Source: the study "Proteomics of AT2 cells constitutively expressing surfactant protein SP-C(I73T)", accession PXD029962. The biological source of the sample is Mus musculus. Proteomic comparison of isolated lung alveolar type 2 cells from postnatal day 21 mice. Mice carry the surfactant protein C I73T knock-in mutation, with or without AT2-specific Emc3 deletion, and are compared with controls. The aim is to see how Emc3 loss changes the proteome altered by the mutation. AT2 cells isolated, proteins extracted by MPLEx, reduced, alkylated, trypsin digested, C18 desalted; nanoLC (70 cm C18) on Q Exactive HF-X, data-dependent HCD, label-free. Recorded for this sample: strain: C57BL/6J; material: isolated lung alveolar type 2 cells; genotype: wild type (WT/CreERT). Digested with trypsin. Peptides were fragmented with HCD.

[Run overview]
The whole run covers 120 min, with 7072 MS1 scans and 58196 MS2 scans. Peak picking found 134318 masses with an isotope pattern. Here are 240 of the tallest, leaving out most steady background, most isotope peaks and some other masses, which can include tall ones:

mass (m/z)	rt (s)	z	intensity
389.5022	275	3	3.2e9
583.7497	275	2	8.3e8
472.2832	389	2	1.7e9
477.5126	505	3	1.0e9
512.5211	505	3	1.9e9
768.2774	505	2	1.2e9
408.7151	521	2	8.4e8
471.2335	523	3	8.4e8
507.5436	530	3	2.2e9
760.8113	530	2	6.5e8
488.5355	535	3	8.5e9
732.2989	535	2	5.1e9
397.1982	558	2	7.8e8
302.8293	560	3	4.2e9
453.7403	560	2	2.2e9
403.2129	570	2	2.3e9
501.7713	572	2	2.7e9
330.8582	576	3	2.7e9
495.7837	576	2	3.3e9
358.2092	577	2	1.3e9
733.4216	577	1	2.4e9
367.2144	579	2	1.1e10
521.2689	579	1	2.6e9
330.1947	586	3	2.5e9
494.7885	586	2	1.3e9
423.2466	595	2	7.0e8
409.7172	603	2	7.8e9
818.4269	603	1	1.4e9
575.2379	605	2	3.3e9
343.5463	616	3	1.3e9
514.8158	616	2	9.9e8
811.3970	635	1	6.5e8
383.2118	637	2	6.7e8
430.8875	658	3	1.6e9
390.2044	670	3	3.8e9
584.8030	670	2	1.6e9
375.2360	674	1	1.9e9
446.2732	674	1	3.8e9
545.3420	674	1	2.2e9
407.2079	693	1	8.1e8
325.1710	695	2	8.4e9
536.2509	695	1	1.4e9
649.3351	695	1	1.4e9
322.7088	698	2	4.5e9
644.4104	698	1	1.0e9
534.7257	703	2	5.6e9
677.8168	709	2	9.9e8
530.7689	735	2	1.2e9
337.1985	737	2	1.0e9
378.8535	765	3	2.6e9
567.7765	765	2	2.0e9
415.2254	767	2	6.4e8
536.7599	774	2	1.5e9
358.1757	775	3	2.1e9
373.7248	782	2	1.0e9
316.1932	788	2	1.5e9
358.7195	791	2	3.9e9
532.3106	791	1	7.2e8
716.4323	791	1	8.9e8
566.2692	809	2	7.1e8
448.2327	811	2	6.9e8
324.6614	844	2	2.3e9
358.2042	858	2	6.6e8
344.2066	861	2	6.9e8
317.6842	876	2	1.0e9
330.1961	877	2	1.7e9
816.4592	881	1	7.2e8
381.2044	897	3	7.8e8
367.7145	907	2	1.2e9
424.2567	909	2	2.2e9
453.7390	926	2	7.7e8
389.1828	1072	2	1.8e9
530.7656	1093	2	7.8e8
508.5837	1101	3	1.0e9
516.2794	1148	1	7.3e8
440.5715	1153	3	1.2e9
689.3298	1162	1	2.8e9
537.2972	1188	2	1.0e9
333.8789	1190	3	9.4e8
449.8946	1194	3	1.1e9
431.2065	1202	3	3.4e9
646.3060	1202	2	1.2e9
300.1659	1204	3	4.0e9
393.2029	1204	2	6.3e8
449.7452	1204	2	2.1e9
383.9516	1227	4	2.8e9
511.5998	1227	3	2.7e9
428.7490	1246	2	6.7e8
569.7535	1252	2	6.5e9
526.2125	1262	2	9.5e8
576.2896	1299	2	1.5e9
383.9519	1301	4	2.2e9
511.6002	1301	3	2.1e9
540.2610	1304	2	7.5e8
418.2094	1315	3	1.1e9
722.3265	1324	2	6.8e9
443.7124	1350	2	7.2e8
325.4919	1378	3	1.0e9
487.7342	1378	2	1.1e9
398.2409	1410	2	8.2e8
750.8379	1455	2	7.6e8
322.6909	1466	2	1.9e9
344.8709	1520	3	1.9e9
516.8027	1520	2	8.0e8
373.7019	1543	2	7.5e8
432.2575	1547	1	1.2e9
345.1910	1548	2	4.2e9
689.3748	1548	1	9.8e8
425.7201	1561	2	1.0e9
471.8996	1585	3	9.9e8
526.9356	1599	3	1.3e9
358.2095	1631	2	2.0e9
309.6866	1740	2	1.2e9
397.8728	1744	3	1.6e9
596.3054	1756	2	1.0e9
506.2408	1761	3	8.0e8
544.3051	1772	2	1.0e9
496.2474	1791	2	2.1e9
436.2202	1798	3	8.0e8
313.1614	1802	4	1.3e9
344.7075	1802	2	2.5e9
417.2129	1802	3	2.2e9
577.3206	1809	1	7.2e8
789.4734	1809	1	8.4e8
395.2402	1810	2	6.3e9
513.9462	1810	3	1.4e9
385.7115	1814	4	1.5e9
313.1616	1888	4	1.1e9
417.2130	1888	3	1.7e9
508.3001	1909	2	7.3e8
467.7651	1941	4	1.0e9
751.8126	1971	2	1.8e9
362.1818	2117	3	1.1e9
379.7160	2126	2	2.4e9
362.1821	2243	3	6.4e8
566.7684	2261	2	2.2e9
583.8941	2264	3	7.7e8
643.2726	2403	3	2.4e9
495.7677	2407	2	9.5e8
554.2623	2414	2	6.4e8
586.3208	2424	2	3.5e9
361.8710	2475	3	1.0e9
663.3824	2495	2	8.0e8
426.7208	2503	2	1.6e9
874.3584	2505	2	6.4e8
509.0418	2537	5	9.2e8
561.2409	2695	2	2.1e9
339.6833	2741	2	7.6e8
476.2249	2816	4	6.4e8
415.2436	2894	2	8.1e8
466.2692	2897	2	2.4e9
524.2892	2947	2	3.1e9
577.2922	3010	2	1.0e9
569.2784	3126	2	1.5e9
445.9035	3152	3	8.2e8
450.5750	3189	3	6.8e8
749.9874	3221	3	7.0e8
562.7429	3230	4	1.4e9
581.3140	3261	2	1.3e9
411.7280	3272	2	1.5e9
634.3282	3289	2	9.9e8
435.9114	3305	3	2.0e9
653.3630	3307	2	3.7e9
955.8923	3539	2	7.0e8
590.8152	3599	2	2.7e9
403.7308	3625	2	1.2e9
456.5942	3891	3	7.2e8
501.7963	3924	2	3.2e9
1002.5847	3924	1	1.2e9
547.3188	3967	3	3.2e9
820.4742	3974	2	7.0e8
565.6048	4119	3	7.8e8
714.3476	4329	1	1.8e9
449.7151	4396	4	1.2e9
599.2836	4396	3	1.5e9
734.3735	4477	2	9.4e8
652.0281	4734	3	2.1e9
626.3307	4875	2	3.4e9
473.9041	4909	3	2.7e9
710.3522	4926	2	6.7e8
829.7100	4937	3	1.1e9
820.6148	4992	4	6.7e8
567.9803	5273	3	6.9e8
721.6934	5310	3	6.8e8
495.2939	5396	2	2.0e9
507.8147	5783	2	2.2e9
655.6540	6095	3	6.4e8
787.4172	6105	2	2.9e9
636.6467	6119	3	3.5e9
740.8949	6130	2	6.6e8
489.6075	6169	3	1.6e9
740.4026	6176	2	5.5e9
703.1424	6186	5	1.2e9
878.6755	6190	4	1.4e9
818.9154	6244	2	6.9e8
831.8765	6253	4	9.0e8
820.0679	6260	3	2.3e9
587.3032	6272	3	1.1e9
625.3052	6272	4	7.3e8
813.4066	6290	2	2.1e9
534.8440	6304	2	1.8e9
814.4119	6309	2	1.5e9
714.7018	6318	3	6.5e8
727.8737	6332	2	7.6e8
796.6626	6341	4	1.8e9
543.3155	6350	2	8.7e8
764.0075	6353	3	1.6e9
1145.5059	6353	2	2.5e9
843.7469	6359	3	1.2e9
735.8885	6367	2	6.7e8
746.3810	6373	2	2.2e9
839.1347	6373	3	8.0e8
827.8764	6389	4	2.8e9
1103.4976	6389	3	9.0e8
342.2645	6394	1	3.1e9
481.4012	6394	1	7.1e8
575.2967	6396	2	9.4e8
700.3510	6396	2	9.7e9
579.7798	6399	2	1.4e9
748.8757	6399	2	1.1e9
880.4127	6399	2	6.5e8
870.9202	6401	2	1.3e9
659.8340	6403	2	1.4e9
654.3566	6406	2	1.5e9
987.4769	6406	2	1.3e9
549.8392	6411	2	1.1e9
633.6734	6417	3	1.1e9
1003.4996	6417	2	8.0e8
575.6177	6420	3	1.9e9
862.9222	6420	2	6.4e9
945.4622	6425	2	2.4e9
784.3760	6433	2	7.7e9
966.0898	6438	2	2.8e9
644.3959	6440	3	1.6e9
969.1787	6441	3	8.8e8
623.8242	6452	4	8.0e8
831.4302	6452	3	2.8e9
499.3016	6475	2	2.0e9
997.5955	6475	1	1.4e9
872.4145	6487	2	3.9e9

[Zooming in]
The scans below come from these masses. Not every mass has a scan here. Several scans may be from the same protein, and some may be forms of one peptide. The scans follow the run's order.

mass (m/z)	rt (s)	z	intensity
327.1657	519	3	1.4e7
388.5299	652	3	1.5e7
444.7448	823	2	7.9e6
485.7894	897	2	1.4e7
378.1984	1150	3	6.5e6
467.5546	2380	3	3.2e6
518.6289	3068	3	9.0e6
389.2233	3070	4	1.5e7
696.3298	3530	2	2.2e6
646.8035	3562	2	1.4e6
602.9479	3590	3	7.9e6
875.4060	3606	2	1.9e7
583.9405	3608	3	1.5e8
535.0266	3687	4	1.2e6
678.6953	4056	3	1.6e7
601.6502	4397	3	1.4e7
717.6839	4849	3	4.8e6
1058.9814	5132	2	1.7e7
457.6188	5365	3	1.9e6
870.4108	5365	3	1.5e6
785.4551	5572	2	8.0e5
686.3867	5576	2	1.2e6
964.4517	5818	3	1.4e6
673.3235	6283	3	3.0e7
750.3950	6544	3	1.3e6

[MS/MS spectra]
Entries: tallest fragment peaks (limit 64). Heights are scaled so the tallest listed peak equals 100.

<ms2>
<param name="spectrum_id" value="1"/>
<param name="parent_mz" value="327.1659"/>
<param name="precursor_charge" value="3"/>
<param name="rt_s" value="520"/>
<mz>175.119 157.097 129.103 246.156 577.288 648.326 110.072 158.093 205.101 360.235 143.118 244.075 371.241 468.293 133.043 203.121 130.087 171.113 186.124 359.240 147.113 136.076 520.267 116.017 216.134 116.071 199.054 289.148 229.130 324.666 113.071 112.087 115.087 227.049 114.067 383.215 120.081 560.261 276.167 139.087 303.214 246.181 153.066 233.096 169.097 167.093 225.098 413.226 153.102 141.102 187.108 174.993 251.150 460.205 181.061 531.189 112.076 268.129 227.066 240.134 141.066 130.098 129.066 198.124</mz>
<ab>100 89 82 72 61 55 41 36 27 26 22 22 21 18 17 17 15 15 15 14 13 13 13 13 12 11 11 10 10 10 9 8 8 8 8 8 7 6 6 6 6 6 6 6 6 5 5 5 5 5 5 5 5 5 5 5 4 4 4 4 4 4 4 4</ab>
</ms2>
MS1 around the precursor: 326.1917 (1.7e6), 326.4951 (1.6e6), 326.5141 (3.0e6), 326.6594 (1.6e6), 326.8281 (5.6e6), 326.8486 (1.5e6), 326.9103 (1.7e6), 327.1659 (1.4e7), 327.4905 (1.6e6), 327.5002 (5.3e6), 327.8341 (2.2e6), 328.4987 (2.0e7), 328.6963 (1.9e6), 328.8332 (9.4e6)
Ion assignments:
mz,ion
175.12,y1+ +R
303.21,y2+ +K
360.24,y3+ +G
520.27,y4+ +C(cam)
577.29,y5+ +G
289.15,y5++
648.33,y6+ +A
324.67,y6++
233.10,b2+ +TM
158.09,y1-NH3+
560.26,y5-NH3+
205.10,a2+
112.09,R-NH3 immonium
133.04,C(cam) immonium
Proposed sequence: TMVAGC(cam)GKR
Conf.: high, 99%
Source protein: CD151 antigen (Cd151, O35566)

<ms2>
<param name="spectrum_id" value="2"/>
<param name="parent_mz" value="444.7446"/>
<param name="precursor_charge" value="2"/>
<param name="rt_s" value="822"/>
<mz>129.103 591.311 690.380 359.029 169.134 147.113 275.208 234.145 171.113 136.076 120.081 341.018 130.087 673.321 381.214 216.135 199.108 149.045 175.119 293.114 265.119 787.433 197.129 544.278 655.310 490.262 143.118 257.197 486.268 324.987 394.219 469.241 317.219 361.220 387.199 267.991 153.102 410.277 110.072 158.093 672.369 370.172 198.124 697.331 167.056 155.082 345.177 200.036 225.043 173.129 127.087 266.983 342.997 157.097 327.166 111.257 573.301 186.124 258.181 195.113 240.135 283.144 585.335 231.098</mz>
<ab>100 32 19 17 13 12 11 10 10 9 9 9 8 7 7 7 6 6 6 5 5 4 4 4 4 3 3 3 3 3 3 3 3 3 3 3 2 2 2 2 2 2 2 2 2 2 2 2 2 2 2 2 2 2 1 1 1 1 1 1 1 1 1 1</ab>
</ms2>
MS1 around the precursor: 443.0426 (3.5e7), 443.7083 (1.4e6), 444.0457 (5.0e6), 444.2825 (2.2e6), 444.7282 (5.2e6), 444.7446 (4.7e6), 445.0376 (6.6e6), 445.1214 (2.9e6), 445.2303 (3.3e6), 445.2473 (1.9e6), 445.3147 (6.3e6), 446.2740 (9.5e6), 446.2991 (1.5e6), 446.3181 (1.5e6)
Ion assignments:
mz,ion
361.22,y3+ +RVS
490.26,y4+ +E
591.31,y5+ +T
690.38,y6+ +V
787.43,y7+ +P
394.22,y7++
199.11,b2+ +TP
573.30,y5-H2O+
672.37,y6-H2O+
381.21,b4-H2O+
171.11,a2+
387.20,TER internal
486.27,VTER internal
Proposed sequence: TPVTERVS
Conf.: high, 99%
Source protein: Methyl-CpG-binding protein 2 (Mecp2, Q9Z2D6)
Likely interfering peptide: SKEYFSK, charge 2, m/z 444.73; its peaks: y1+ 147.11, b2+ 216.14, y2+ 234.15, b3+ 345.18, y4+ 544.28, b5+ 655.31, y5+ 673.32

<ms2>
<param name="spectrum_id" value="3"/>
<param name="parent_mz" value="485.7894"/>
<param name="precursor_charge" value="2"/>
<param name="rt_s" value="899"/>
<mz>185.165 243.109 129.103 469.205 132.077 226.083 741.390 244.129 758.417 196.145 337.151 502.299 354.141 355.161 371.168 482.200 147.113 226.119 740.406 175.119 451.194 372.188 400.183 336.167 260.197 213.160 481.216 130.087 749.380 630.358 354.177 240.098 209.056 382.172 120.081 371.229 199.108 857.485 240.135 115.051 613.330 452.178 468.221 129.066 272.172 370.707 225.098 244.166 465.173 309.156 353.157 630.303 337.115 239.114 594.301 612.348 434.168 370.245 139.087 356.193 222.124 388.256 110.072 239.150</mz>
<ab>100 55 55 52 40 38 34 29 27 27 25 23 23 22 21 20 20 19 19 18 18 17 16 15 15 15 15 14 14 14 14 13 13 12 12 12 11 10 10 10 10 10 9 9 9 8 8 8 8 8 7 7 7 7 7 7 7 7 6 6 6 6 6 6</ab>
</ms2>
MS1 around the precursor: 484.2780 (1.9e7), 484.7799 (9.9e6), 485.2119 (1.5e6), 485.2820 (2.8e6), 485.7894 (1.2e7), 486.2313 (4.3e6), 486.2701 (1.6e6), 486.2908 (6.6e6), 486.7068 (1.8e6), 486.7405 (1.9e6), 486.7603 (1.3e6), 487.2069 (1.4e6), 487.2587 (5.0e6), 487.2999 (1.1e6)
Ion assignments:
mz,ion
147.11,y1+ +K
260.20,y2+ +L
388.26,y3+ +Q
502.30,y4+ +N
630.36,y5+ +Q
758.42,y6+ +Q
857.49,y7+ +V
213.16,b2+ +LV
129.10,y1-H2O+
130.09,y1-NH3+
370.25,y3-H2O+
371.23,y3-NH3+
613.33,y5-NH3+
741.39,y6-NH3+
185.17,a2+
356.19,VQQ internal
371.17,QQN internal
Proposed sequence: LVQQNQLK
Conf.: high, 99%
Source protein: Molybdenum cofactor biosynthesis protein 1 (Mocs1, Q5RKZ7)

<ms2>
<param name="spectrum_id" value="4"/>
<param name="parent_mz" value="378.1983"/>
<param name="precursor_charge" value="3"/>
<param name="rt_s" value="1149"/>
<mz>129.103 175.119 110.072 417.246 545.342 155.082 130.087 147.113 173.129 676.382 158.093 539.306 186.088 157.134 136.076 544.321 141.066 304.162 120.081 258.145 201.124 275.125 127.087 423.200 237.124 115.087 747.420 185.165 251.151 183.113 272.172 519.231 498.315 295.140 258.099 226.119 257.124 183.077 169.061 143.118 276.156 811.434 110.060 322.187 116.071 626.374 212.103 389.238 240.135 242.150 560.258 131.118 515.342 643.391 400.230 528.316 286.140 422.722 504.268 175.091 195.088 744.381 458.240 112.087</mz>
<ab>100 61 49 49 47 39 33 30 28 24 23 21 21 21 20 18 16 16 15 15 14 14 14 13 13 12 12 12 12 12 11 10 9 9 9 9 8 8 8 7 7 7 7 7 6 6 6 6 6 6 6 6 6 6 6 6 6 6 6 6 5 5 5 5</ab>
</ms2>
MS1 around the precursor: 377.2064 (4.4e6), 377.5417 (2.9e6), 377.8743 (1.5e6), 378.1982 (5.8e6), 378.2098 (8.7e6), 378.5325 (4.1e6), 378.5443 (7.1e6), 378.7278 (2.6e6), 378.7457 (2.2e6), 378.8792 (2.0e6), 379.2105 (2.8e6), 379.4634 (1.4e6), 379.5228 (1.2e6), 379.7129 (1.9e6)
Ion assignments:
mz,ion
175.12,y1+ +R
304.16,y2+ +E
417.25,y3+ +L
545.34,y4+ +K
676.38,y5+ +M
747.42,y6+ +A
158.09,y1-NH3+
528.32,y4-NH3+
422.72,y7-NH3++
458.24,y8-NH3++
183.08,b2-H2O+
257.12,AAN internal
112.09,R-NH3 immonium
Proposed sequence: EAANAMKLER
Conf.: high, 99%
Source protein: Long-chain-fatty-acid--CoA ligase 4 (Acsl4, Q9QUJ7)

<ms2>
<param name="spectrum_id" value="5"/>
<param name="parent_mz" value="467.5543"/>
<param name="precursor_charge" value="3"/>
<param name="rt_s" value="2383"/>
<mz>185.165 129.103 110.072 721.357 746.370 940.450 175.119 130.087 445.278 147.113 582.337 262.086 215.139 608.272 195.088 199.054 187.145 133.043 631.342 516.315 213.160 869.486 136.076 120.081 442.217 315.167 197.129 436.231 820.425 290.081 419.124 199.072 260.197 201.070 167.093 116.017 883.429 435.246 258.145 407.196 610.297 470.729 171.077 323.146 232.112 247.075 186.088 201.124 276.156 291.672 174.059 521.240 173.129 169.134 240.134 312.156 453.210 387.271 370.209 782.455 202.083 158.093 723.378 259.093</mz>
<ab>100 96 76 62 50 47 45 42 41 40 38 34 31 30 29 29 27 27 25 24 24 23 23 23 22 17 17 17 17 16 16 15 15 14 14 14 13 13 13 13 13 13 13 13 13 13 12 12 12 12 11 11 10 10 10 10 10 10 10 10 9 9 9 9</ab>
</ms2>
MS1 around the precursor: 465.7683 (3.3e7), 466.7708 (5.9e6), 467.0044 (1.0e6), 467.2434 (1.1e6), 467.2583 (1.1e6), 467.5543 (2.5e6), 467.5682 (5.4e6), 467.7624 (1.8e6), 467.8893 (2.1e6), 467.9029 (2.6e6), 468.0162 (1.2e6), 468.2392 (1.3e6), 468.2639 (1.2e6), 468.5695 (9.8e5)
Ion assignments:
mz,ion
175.12,y1+ +R
387.27,y3+ +VI
516.32,y4+ +E
631.34,y5+ +D
746.37,y6+ +D
883.43,y7+ +H
442.22,y7++
940.45,y8+ +G
470.73,y8++
247.08,b2+ +MD
158.09,y1-NH3+
110.07,H immonium
Proposed sequence: MDTIGHDDEVIR
Conf.: high, 99%
Source protein: Ubiquitin carboxyl-terminal hydrolase 9X (Usp9x, P70398)
Likely interfering peptide: C(cam)EELSSLHGQLK, charge 3, m/z 467.57; its peaks: y1+ 147.11, y2+ 260.20, b2+ 290.08, b3+ 419.12, y4+ 445.28, y5+ 582.34, y7+ 782.46, y8+ 869.49

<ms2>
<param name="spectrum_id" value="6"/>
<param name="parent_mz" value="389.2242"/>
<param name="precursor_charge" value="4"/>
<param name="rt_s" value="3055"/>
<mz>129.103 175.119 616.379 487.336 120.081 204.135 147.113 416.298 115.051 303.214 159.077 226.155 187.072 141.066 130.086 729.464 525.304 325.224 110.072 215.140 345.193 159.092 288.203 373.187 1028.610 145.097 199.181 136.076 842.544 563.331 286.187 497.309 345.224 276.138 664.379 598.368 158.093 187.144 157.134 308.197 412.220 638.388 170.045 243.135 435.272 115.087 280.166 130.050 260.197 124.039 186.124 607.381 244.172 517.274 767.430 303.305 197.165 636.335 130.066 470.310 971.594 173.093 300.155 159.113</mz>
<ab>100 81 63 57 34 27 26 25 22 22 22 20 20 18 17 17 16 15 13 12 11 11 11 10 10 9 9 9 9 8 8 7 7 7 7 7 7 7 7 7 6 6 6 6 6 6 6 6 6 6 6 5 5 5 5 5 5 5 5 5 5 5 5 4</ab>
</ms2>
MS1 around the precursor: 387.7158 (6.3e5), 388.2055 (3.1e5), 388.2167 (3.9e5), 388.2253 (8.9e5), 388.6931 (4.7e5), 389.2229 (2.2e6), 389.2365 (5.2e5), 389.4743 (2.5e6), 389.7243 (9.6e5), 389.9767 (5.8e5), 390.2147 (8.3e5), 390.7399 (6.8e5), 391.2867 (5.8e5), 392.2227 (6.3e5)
Ion assignments:
mz,ion
175.12,y1+ +R
303.21,y2+ +K
416.30,y3+ +I
487.34,y4+ +A
244.17,y4++
616.38,y5+ +E
729.46,y6+ +L
842.54,y7+ +L
971.59,y8+ +E
1028.61,y9+ +G
115.05,b2+ +GG
158.09,y1-NH3+
286.19,y2-NH3+
470.31,y4-NH3+
598.37,y5-H2O+
300.16,GEL internal
412.22,GEPK internal
525.30,PKGEL internal
638.39,PKGELL internal
Proposed sequence: GGGEPKGELLEAIKR
Conf.: high, 99%
Source protein: Superoxide dismutase [Mn], mitochondrial (Sod2, P09671)

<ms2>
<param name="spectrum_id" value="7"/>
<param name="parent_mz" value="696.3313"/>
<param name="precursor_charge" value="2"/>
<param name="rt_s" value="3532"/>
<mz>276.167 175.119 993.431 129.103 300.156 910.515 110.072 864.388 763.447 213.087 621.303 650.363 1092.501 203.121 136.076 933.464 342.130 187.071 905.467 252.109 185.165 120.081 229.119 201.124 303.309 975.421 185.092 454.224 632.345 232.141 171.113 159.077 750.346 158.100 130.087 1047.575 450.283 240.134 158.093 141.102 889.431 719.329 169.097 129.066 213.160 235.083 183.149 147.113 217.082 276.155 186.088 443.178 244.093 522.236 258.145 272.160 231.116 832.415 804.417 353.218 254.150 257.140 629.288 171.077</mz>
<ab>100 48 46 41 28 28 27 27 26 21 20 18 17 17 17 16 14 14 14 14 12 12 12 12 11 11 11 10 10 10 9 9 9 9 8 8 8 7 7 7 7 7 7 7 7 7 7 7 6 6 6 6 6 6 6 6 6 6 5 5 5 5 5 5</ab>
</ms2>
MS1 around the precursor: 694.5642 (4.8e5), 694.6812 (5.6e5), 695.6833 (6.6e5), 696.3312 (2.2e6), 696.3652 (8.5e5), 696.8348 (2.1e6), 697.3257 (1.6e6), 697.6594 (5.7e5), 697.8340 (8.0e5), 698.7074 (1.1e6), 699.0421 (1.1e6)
Ion assignments:
mz,ion
175.12,y1+ +R
276.17,y2+ +T
522.24,y4+ +MD
621.30,y5+ +V
750.35,y6+ +Q(deam)
864.39,y7+ +N
993.43,y8+ +E
1092.50,y9+ +V
187.07,b2+ +AD
300.16,b3+ +I
158.09,y1-NH3+
975.42,y8-H2O+
159.08,a2+
272.16,a3+
Proposed sequence: ADIVENQ(deam)VMDTR
Conf.: fairly high, 90%
Not ruled out: ADIVEN(deam)QVMDTR (very low, 10%)
Positional isomers that this scan does not fully resolve.
Source protein: Glutathione S-transferase Mu 1 (Gstm1, P10649)

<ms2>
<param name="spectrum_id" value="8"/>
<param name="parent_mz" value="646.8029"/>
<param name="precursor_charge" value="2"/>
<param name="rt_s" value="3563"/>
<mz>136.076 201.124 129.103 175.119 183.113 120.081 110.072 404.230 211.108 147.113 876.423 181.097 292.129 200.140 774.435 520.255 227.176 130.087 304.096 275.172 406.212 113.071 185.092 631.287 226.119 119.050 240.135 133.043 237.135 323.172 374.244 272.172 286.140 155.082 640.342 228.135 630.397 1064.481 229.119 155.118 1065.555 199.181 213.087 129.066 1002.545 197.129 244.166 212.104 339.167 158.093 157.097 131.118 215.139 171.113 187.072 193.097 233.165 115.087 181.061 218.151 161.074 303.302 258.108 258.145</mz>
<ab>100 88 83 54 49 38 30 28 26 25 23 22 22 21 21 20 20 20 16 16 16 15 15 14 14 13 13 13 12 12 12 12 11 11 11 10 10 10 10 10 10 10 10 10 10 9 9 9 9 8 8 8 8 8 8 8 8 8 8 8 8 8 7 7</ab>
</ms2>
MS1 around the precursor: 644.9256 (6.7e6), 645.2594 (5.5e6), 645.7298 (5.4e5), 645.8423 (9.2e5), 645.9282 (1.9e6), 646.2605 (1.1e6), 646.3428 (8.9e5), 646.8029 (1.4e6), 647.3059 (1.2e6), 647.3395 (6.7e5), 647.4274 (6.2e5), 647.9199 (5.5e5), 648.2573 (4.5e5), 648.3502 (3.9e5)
Ion assignments:
mz,ion
147.11,y1+ +K
218.15,y2+ +A
275.17,y3+ +G
406.21,y4+ +M
520.26,y5+ +N
876.42,y8+ +DLQ
1064.48,y10+ +GM
229.12,b2+ +EV
286.14,b3+ +G
129.10,y1-H2O+
130.09,y1-NH3+
200.14,y2-H2O+
631.29,y6-NH3+
211.11,b2-H2O+
201.12,a2+
258.15,a3+
304.10,GMD internal
Proposed sequence: EVGMDLQNMGAK
Conf.: high, 99%
Source protein: Hydroxyacid-oxoacid transhydrogenase, mitochondrial (Adhfe1, Q8R0N6)

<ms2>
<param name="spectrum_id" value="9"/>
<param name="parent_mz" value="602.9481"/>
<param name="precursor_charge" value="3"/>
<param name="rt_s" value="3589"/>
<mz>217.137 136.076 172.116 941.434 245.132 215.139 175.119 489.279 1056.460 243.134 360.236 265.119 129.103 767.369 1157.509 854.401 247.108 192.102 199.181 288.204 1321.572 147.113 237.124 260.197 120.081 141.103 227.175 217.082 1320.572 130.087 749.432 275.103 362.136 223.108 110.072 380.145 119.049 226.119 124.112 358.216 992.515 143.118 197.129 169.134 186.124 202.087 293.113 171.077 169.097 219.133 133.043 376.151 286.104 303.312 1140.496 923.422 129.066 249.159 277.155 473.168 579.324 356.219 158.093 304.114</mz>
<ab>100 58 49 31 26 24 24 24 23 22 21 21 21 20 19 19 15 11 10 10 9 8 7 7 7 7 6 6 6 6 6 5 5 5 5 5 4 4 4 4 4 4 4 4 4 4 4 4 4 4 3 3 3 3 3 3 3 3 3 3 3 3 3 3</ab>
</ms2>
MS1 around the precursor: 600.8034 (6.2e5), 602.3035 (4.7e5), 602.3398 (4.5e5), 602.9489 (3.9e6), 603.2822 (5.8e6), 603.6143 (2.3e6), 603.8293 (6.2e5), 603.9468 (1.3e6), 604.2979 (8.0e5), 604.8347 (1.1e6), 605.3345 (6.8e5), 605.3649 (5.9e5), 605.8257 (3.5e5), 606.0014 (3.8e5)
Ion assignments:
mz,ion
175.12,y1+ +R
360.24,y2+ +K(cam)
489.28,y3+ +E
767.37,y5+ +YD
854.40,y6+ +S
941.43,y7+ +S
1056.46,y8+ +D
1157.51,y9+ +T
1320.57,y10+ +Y
245.13,b2+ +ML
358.22,b3+ +L
158.09,y1-NH3+
923.42,y7-H2O+
217.14,a2+
199.18,LL-CO internal
215.14,LE-CO internal
217.08,TD internal
227.18,LL internal
237.12,YT-CO internal
243.13,LE internal
247.11,YT-H2O internal
265.12,YT internal
275.10,EY-H2O internal
286.10,TDS-H2O internal
293.11,EY internal
304.11,TDS internal
356.22,LLE internal
362.14,YTD-H2O internal
380.15,YTD internal
136.08,Y immonium
1321.57,y10+ 13C
Proposed sequence: MLLEYTDSSYDEK(cam)R
Conf.: fairly high, 90%
Source protein: Glutathione S-transferase Mu 1 (Gstm1, P10649)

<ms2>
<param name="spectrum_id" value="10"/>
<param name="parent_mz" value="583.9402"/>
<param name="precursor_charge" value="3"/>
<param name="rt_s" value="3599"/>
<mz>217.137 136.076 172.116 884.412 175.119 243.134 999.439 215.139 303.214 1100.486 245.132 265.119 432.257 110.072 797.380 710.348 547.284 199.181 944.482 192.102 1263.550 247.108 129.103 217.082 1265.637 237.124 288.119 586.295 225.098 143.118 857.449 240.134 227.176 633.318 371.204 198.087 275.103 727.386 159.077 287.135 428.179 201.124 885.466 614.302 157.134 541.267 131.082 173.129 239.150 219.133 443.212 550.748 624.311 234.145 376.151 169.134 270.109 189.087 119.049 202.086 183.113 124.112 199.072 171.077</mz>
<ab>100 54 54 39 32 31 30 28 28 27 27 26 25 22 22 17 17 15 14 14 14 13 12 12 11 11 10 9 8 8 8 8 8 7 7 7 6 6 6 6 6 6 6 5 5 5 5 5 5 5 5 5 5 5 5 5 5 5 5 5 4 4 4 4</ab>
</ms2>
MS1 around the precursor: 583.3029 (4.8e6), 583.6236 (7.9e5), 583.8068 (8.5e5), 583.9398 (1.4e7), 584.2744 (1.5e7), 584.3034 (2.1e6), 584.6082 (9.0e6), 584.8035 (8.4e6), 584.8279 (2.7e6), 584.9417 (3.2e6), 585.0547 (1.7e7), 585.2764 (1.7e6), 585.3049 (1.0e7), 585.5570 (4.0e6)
Compared with scan 9, this peptide measures about 57.02 Da lighter. Recurring here: scan 9's b2+ and y1+. Moved by the same mass: scan 9's y2+ to 303.21, y3+ to 432.26, y5+ to 710.35, y6+ to 797.38, y7+ to 884.41.
Ion assignments:
mz,ion
175.12,y1+ +R
303.21,y2+ +K
432.26,y3+ +E
547.28,y4+ +D
710.35,y5+ +Y
797.38,y6+ +S
884.41,y7+ +S
999.44,y8+ +D
1100.49,y9+ +T
550.75,y9++
1263.55,y10+ +Y
245.13,b2+ +ML
217.14,a2+
189.09,TD-CO internal
199.07,TD-H2O internal
199.18,LL-CO internal
215.14,LE-CO internal
217.08,TD internal
227.18,LL internal
237.12,YT-CO internal
243.13,LE internal
247.11,YT-H2O internal
265.12,YT internal
136.08,Y immonium
Proposed sequence: MLLEYTDSSYDEKR
Conf.: high, 99%
Source protein: Glutathione S-transferase Mu 1 (Gstm1, P10649)
Likely interfering peptide: LSASEALGSAALPSHSSAISQHSK, charge 4, m/z 584.80; its peaks: b2+ 201.12, y2+ 234.15, y3+ 371.20, y5+ 586.30, y8+ 857.45, y9+ 944.48

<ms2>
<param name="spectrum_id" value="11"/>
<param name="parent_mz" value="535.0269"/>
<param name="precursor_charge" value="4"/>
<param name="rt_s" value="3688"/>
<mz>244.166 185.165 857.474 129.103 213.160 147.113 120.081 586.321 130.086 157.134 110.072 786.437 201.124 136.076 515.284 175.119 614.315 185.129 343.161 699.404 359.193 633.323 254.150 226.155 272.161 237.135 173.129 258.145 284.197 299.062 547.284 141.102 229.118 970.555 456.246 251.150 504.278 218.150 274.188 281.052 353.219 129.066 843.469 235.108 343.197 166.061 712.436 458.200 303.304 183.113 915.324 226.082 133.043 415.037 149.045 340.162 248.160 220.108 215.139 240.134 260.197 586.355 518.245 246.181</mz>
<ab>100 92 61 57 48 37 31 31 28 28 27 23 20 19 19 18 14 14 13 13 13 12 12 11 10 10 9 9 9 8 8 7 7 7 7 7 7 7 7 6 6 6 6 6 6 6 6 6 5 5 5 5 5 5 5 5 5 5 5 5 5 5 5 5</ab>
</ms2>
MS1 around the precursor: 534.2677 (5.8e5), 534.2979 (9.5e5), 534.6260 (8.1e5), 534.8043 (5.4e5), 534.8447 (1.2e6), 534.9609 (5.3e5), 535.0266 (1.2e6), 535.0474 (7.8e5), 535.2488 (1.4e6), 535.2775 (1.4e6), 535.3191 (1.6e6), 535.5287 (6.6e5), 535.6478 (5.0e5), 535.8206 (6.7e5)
Ion assignments:
mz,ion
147.11,y1+ +K
246.18,y2+ +V
504.28,y5+ +NGS
633.32,y6+ +E
185.13,b2+ +AI
129.10,y1-H2O+
130.09,y1-NH3+
157.13,a2+
120.08,F immonium
Proposed sequence: AIGSKDDGKLDFSAVENGSVK
Conf.: fairly high, 90%
Source protein: Serine/threonine-protein kinase VRK1 (Vrk1, Q80X41)

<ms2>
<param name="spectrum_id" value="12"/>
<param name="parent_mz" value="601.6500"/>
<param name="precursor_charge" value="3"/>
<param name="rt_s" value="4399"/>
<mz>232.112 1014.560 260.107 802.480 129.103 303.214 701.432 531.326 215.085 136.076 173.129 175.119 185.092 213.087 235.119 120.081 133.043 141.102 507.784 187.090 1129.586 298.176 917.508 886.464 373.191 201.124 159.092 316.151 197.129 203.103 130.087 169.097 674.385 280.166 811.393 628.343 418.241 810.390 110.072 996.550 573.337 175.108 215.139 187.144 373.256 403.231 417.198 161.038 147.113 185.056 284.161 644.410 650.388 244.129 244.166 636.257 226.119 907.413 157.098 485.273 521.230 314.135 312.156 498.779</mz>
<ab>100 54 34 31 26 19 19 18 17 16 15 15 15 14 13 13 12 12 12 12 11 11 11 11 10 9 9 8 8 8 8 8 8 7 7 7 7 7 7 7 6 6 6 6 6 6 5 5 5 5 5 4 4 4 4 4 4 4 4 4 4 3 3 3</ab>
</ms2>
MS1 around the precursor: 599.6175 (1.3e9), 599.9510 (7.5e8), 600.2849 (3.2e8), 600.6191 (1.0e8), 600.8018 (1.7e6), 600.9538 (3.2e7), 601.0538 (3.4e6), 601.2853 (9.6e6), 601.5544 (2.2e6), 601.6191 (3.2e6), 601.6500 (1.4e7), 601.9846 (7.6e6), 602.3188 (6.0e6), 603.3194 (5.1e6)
Ion assignments:
mz,ion
147.11,y1+ +K
303.21,y2+ +R
418.24,y3+ +D
531.33,y4+ +I
644.41,y5+ +I
701.43,y6+ +G
802.48,y7+ +T
917.51,y8+ +D
1014.56,y9+ +P
507.78,y9++
1129.59,y10+ +D
260.11,b2+ +C(cam)V
373.19,b3+ +L
129.10,y1-H2O+
130.09,y1-NH3+
996.55,y9-H2O+
498.78,y9-H2O++
133.04,a1+
232.11,a2+
173.13,TV-CO internal
175.11,TT-CO internal
185.09,DP-CO internal
187.14,LT-CO internal
197.13,LT-H2O internal
201.12,TV internal
203.10,TT internal
213.09,DP internal
215.14,LT internal
312.16,VDP internal
314.14,PDT internal
316.15,TVD internal
417.20,TTVD internal
Proposed sequence: C(cam)VLTTVDPDTGIIDRK
Conf.: high, 99%
Source protein: Mitochondrial amidoxime reducing component 2 (Mtarc2, Q922Q1)

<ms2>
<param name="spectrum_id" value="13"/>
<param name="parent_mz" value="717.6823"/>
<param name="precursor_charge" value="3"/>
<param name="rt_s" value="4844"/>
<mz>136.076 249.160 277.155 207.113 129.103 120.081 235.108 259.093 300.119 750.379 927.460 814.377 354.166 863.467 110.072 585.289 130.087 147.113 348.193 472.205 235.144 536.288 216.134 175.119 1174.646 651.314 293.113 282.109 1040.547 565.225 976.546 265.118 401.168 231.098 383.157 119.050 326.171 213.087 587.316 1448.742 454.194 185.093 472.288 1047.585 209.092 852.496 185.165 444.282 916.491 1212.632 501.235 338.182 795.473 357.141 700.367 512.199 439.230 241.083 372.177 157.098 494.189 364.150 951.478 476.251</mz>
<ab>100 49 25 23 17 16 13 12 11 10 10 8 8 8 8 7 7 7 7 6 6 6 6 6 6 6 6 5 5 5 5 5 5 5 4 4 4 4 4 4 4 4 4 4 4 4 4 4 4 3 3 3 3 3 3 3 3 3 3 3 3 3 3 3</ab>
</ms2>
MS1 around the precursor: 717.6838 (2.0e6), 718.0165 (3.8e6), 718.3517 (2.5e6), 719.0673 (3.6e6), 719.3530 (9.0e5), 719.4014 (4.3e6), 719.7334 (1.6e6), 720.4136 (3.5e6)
Ion assignments:
mz,ion
147.11,y1+ +K
536.29,y4+ +NM(ox)K
651.31,y5+ +D
814.38,y6+ +Y
927.46,y7+ +L
1040.55,y8+ +L
1212.63,y10+ +TA
277.16,b2+ +LY
348.19,b3+ +A
129.10,y1-H2O+
130.09,y1-NH3+
472.29,y4-CH4SO+
587.32,y5-CH4SO+
750.38,y6-CH4SO+
863.47,y7-CH4SO+
976.55,y8-CH4SO+
1047.59,y9-CH4SO+
249.16,a2+
157.10,PS-CO internal
185.09,PS internal
207.11,YA-CO internal
235.11,YA internal
265.12,YE-CO internal
282.11,PSD-H2O internal
293.11,YE internal
300.12,PSD internal
364.15,AYE internal
401.17,PSDT internal
472.21,PSDTA internal
585.29,PSDTAL internal
136.08,Y immonium
Proposed sequence: LYAYEPSDTALLYDNM(ox)KK
Conf.: high, 99%
Source protein: Anterior gradient protein 2 homolog (Agr2, O88312)

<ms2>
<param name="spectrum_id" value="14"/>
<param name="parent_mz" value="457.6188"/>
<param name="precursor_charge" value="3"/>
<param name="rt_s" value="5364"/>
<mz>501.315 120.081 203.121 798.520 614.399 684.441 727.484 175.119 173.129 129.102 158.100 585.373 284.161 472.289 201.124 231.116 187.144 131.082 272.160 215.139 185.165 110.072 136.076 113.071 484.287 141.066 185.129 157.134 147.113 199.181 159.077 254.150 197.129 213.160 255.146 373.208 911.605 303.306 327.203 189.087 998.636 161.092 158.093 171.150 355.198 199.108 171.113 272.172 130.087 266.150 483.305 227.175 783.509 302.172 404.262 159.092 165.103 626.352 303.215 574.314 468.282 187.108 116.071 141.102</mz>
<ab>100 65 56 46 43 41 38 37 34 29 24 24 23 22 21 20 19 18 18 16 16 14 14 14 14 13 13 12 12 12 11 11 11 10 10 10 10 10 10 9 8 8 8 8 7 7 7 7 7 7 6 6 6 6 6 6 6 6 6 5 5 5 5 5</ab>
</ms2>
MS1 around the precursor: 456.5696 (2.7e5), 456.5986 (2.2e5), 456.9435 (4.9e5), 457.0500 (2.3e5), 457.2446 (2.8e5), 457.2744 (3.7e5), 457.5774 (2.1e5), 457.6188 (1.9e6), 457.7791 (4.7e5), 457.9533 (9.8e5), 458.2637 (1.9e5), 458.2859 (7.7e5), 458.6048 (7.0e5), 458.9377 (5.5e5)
Ion assignments:
mz,ion
175.12,y1+ +R
303.22,y2+ +K
404.26,y3+ +T
501.32,y4+ +P
614.40,y5+ +L
727.48,y6+ +L
798.52,y7+ +A
911.61,y8+ +L
998.64,y9+ +S
159.08,b2+ +GT
272.16,b3+ +L
373.21,b4+ +T
158.09,y1-NH3+
483.31,y4-H2O+
484.29,y4-NH3+
141.07,b2-H2O+
254.15,b3-H2O+
355.20,b4-H2O+
626.35,b7-H2O+
131.08,a2+
284.16,LTS-H2O internal
302.17,LTS internal
327.20,PTK internal
Proposed sequence: GTLTSLALLPTKR
Conf.: high, 99%
Source protein: WD repeat-containing protein 81 (Wdr81, Q5ND34)
Likely interfering peptide: MVVLSLPR, charge 2, m/z 457.78; its peaks: b2+ 231.12, y2+ 272.17, y4+ 472.29, y5+ 585.37, y6+ 684.44, y7+ 783.51

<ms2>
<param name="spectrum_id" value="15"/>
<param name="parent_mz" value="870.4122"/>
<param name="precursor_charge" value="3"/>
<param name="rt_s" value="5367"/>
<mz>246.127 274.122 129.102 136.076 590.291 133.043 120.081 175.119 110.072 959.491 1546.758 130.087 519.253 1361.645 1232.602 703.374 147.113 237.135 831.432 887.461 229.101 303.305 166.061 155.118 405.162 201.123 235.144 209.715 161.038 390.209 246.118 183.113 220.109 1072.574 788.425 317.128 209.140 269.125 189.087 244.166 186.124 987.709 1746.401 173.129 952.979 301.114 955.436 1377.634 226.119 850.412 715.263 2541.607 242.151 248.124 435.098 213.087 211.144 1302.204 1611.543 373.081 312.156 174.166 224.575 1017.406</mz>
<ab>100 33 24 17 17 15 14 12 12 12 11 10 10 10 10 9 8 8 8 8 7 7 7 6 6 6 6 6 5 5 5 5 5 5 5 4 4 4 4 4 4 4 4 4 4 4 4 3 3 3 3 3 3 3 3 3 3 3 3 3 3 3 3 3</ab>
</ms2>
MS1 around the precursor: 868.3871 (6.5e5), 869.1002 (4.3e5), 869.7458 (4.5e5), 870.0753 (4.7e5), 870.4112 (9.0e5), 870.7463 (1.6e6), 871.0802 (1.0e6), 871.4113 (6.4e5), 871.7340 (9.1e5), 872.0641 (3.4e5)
Ion assignments:
mz,ion
175.12,y1+ +R
390.21,y3+ +NT
519.25,y4+ +E
590.29,y5+ +A
703.37,y6+ +L
831.43,y7+ +Q
959.49,y8+ +Q
1072.57,y9+ +I
1232.60,y10+ +C(cam)
1361.65,y11+ +E
1546.76,y13+ +GK
952.98,y17++
274.12,b2+ +C(cam)I
405.16,b3+ +M
133.04,a1+
246.13,a2+
173.13,SL-CO internal
183.11,SL-H2O internal
186.12,GK internal
189.09,TS internal
201.12,SL internal
242.15,IQ internal
301.11,GQD internal
317.13,MGQ internal
Proposed sequence: C(cam)IMGQDGTSLGKEC(cam)IQQLAENTR
Conf.: high, 99%
Source protein: Serine palmitoyltransferase 2 (Sptlc2, P97363)

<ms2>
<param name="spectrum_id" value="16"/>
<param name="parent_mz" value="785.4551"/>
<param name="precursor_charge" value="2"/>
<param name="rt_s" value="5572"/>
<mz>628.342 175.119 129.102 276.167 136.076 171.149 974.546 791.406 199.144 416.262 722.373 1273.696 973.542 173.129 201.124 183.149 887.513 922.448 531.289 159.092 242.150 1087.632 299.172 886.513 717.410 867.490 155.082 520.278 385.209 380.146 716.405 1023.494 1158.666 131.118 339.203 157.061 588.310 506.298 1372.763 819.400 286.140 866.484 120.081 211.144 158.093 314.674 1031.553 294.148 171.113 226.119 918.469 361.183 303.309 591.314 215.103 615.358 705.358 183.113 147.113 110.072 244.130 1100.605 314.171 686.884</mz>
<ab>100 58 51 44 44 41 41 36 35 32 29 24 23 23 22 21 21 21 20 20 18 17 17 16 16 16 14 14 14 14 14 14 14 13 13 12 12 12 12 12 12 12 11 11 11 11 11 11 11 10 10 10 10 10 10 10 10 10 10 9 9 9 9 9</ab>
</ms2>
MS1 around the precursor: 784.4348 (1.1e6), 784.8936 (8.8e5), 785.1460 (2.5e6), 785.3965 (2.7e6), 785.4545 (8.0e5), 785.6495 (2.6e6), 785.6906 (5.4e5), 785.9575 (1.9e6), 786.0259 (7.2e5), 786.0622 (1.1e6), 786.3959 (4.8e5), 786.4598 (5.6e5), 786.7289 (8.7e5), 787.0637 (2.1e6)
Ion assignments:
mz,ion
175.12,y1+ +R
416.26,y4+ +LAG
531.29,y5+ +D
588.31,y6+ +G
716.41,y7+ +K
886.51,y9+ +GL
973.54,y10+ +S
199.14,b2+ +VV
158.09,y1-NH3+
628.34,y13-NH3++
171.15,a2+
242.15,LAG internal
286.14,VDA internal
314.17,VVD internal
385.21,VVDA internal
Proposed sequence: VVVDALSGLKGDLAGR
Conf.: high, 99%
Source protein: Creatine kinase U-type, mitochondrial (Ckmt1, P30275)
Likely interfering peptide: KDLYANNVLSGGTTMYPGIADR, charge 3, m/z 786.06; its peaks: b2+ 244.13, y3+ 361.18, b4+ 520.28, b5+ 591.31, b6+ 705.36, y7+ 791.41, b7+ 819.40, b8+ 918.47, y8+ 922.45, y9+ 1023.49, b9+ 1031.55

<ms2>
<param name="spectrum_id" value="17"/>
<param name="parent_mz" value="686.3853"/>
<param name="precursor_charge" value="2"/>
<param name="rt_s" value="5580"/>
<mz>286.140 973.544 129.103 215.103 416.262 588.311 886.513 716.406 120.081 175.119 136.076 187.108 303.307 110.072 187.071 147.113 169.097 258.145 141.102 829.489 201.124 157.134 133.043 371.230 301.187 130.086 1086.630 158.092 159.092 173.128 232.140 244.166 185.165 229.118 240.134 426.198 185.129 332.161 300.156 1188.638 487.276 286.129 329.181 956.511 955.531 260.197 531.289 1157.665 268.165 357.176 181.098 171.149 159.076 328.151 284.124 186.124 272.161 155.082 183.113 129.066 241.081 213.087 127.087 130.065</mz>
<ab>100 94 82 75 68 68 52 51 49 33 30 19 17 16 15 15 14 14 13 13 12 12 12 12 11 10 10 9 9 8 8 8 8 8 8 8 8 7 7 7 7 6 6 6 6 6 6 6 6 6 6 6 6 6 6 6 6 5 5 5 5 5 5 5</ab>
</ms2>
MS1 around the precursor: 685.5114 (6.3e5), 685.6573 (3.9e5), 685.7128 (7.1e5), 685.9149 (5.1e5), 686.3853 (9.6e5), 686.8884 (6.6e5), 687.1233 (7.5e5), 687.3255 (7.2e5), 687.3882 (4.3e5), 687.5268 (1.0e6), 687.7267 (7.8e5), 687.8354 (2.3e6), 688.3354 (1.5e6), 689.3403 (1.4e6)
Compared with scan 16, this peptide measures about 198.14 Da lighter. Recurring here: that scan's y1+, y4+, y5+, y6+, y7+, y9+ and y10+.
Ion assignments:
mz,ion
175.12,y1+ +R
232.14,y2+ +G
416.26,y4+ +LA
531.29,y5+ +D
588.31,y6+ +G
716.41,y7+ +K
829.49,y8+ +L
886.51,y9+ +G
973.54,y10+ +S
487.28,y10++
1086.63,y11+ +L
1157.67,y12+ +A
215.10,b2+ +VD
286.14,b3+ +A
956.51,b10+
158.09,y1-NH3+
955.53,y10-H2O+
187.11,a2+
258.15,a3+
129.07,AG internal
157.13,AL-CO internal
159.08,DA-CO internal
173.13,LS-CO internal
183.11,LS-H2O internal
185.13,AL internal
186.12,KG internal
187.07,DA internal
201.12,LS internal
229.12,DL internal
272.16,ALS internal
300.16,DAL internal
329.18,ALSG internal
357.18,GDLA internal
371.23,LSGL internal
Proposed sequence: VDALSGLKGDLAGR
Conf.: high, 99%
Source protein: Creatine kinase U-type, mitochondrial (Ckmt1, P30275)

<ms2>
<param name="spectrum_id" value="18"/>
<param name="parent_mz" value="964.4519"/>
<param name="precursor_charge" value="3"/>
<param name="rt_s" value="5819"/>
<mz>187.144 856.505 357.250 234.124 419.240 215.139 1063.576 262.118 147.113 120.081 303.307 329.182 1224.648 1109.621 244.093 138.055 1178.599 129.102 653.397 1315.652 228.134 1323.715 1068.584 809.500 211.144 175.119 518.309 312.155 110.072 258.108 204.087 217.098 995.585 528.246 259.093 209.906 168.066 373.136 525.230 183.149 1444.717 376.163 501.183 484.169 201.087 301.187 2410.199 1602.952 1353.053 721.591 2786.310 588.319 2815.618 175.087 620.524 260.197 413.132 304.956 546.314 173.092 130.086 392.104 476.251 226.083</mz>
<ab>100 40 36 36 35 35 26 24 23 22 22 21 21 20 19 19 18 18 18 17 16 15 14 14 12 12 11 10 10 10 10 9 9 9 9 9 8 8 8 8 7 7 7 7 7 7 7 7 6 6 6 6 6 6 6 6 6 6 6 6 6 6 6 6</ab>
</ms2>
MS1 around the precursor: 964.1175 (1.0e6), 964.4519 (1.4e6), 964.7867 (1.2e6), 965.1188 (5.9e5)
Ion assignments: no ion series assigned
Proposed sequence: unknown

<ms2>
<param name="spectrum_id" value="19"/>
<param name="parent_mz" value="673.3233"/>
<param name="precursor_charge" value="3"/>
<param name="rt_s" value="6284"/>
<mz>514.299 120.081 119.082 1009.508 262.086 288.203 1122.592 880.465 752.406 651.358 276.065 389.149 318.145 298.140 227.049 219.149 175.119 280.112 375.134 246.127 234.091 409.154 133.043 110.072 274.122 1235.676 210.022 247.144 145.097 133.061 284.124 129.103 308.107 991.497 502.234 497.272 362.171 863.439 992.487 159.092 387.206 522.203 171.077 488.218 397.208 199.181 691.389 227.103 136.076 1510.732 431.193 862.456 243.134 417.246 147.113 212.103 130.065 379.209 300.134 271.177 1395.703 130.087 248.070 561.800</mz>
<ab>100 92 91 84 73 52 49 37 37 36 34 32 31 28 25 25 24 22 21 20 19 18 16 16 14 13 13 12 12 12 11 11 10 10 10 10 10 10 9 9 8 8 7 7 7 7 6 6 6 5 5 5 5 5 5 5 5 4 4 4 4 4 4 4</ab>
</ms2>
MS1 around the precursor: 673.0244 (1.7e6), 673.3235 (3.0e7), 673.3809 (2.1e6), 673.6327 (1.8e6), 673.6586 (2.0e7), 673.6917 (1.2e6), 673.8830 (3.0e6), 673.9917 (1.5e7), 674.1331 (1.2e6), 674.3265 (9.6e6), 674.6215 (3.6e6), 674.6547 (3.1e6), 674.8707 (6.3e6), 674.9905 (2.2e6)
Ion assignments:
mz,ion
175.12,y1+ +R
288.20,y2+ +I
417.25,y3+ +E
514.30,y4+ +P
651.36,y5+ +H
752.41,y6+ +T
880.47,y7+ +Q
1009.51,y8+ +E
1122.59,y9+ +I
561.80,y9++
1235.68,y10+ +L
1395.70,y11+ +C(cam)
1510.73,y12+ +D
262.09,b2+ +TC(cam)
409.15,b3+ +F
271.18,y2-NH3+
497.27,y4-NH3+
862.46,y7-H2O+
863.44,y7-NH3+
991.50,y8-H2O+
992.49,y8-NH3+
234.09,a2+
219.15,FV-CO internal
227.10,PE internal
243.13,IE internal
246.13,C(cam)L-CO internal
247.14,FV internal
248.07,DC(cam)-CO internal
274.12,C(cam)L internal
276.07,DC(cam) internal
280.11,C(cam)F-CO internal
308.11,C(cam)F internal
362.17,FVD internal
375.13,VDC(cam) internal
387.21,C(cam)LI internal
389.15,DC(cam)L internal
488.22,VDC(cam)L internal
502.23,DC(cam)LI internal
522.20,C(cam)FVD internal
110.07,H immonium
120.08,F immonium
133.04,C(cam) immonium
Proposed sequence: TC(cam)FVDC(cam)LIEQTHPEIR
Conf.: high, 99%
Source protein: 116 kDa U5 small nuclear ribonucleoprotein component (Eftud2, O08810)

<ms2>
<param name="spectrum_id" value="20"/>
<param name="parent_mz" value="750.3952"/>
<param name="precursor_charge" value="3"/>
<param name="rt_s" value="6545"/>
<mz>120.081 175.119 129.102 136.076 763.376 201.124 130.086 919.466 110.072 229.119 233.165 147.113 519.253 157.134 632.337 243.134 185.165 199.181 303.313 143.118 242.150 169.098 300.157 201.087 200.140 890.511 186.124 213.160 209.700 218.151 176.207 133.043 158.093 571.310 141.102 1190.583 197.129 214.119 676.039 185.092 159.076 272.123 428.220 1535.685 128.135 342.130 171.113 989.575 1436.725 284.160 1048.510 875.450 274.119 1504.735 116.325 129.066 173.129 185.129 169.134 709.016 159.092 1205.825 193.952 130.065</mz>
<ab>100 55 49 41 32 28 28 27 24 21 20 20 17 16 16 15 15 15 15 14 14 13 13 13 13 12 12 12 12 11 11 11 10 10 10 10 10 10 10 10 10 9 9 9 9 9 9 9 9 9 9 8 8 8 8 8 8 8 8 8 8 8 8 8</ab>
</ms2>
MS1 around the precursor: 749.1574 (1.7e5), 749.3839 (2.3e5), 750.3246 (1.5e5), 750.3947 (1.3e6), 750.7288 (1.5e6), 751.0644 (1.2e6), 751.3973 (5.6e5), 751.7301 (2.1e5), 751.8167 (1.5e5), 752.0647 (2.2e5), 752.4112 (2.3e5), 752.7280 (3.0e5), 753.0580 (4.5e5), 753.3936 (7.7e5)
Ion assignments:
mz,ion
175.12,y1+ +R
519.25,y4+ +NTE
632.34,y5+ +L
763.38,y6+ +M
919.47,y8+ +GV
1048.51,y9+ +E
1190.58,y11+ +AA
201.12,b2+ +IS
571.31,b6+
158.09,y1-NH3+
173.13,a2+
272.12,DGV internal
300.16,IDA internal
120.08,F immonium
Proposed sequence: ISDGVVLFIDAAEGVMLNTER
Conf.: fairly high, 90%
Source protein: 116 kDa U5 small nuclear ribonucleoprotein component (Eftud2, O08810)

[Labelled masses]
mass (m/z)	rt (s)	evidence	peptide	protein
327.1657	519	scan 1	TMVAGC(cam)GKR	Cd151
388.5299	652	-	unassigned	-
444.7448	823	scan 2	TPVTERVS	Mecp2
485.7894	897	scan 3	LVQQNQLK	Mocs1
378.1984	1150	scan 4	EAANAMKLER	Acsl4
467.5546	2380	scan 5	MDTIGHDDEVIR	Usp9x
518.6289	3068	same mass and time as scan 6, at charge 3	GGGEPKGELLEAIKR	Sod2
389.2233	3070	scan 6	GGGEPKGELLEAIKR	Sod2
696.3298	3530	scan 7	ADIVENQ(deam)VMDTR (site uncertain)	Gstm1
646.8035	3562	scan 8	EVGMDLQNMGAK	Adhfe1
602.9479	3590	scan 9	MLLEYTDSSYDEK(cam)R	Gstm1
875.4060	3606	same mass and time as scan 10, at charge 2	MLLEYTDSSYDEKR	Gstm1
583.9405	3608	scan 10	MLLEYTDSSYDEKR	Gstm1
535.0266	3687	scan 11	AIGSKDDGKLDFSAVENGSVK	Vrk1
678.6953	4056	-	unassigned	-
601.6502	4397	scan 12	C(cam)VLTTVDPDTGIIDRK	Mtarc2
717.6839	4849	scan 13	LYAYEPSDTALLYDNM(ox)KK	Agr2
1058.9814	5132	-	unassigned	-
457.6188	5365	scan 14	GTLTSLALLPTKR	Wdr81
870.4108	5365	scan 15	C(cam)IMGQDGTSLGKEC(cam)IQQLAENTR	Sptlc2
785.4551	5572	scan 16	VVVDALSGLKGDLAGR	Ckmt1
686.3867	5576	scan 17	VDALSGLKGDLAGR	Ckmt1
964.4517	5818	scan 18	unassigned	-
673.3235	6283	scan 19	TC(cam)FVDC(cam)LIEQTHPEIR	Eftud2
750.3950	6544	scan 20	ISDGVVLFIDAAEGVMLNTER	Eftud2

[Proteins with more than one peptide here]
- Scans 7, 9 and 10: 2 peptides of Glutathione S-transferase Mu 1 (Gstm1, P10649). These scans cover residues 19-32 and 97-108 of its 218 residues.
- Scans 16 and 17: 2 peptides of Creatine kinase U-type, mitochondrial (Ckmt1, P30275). These scans cover residues 191-206 of its 418 residues.
- Scans 19 and 20: 2 peptides of 116 kDa U5 small nuclear ribonucleoprotein component (Eftud2, O08810). These scans cover residues 142-157 and 220-240 of its 971 residues.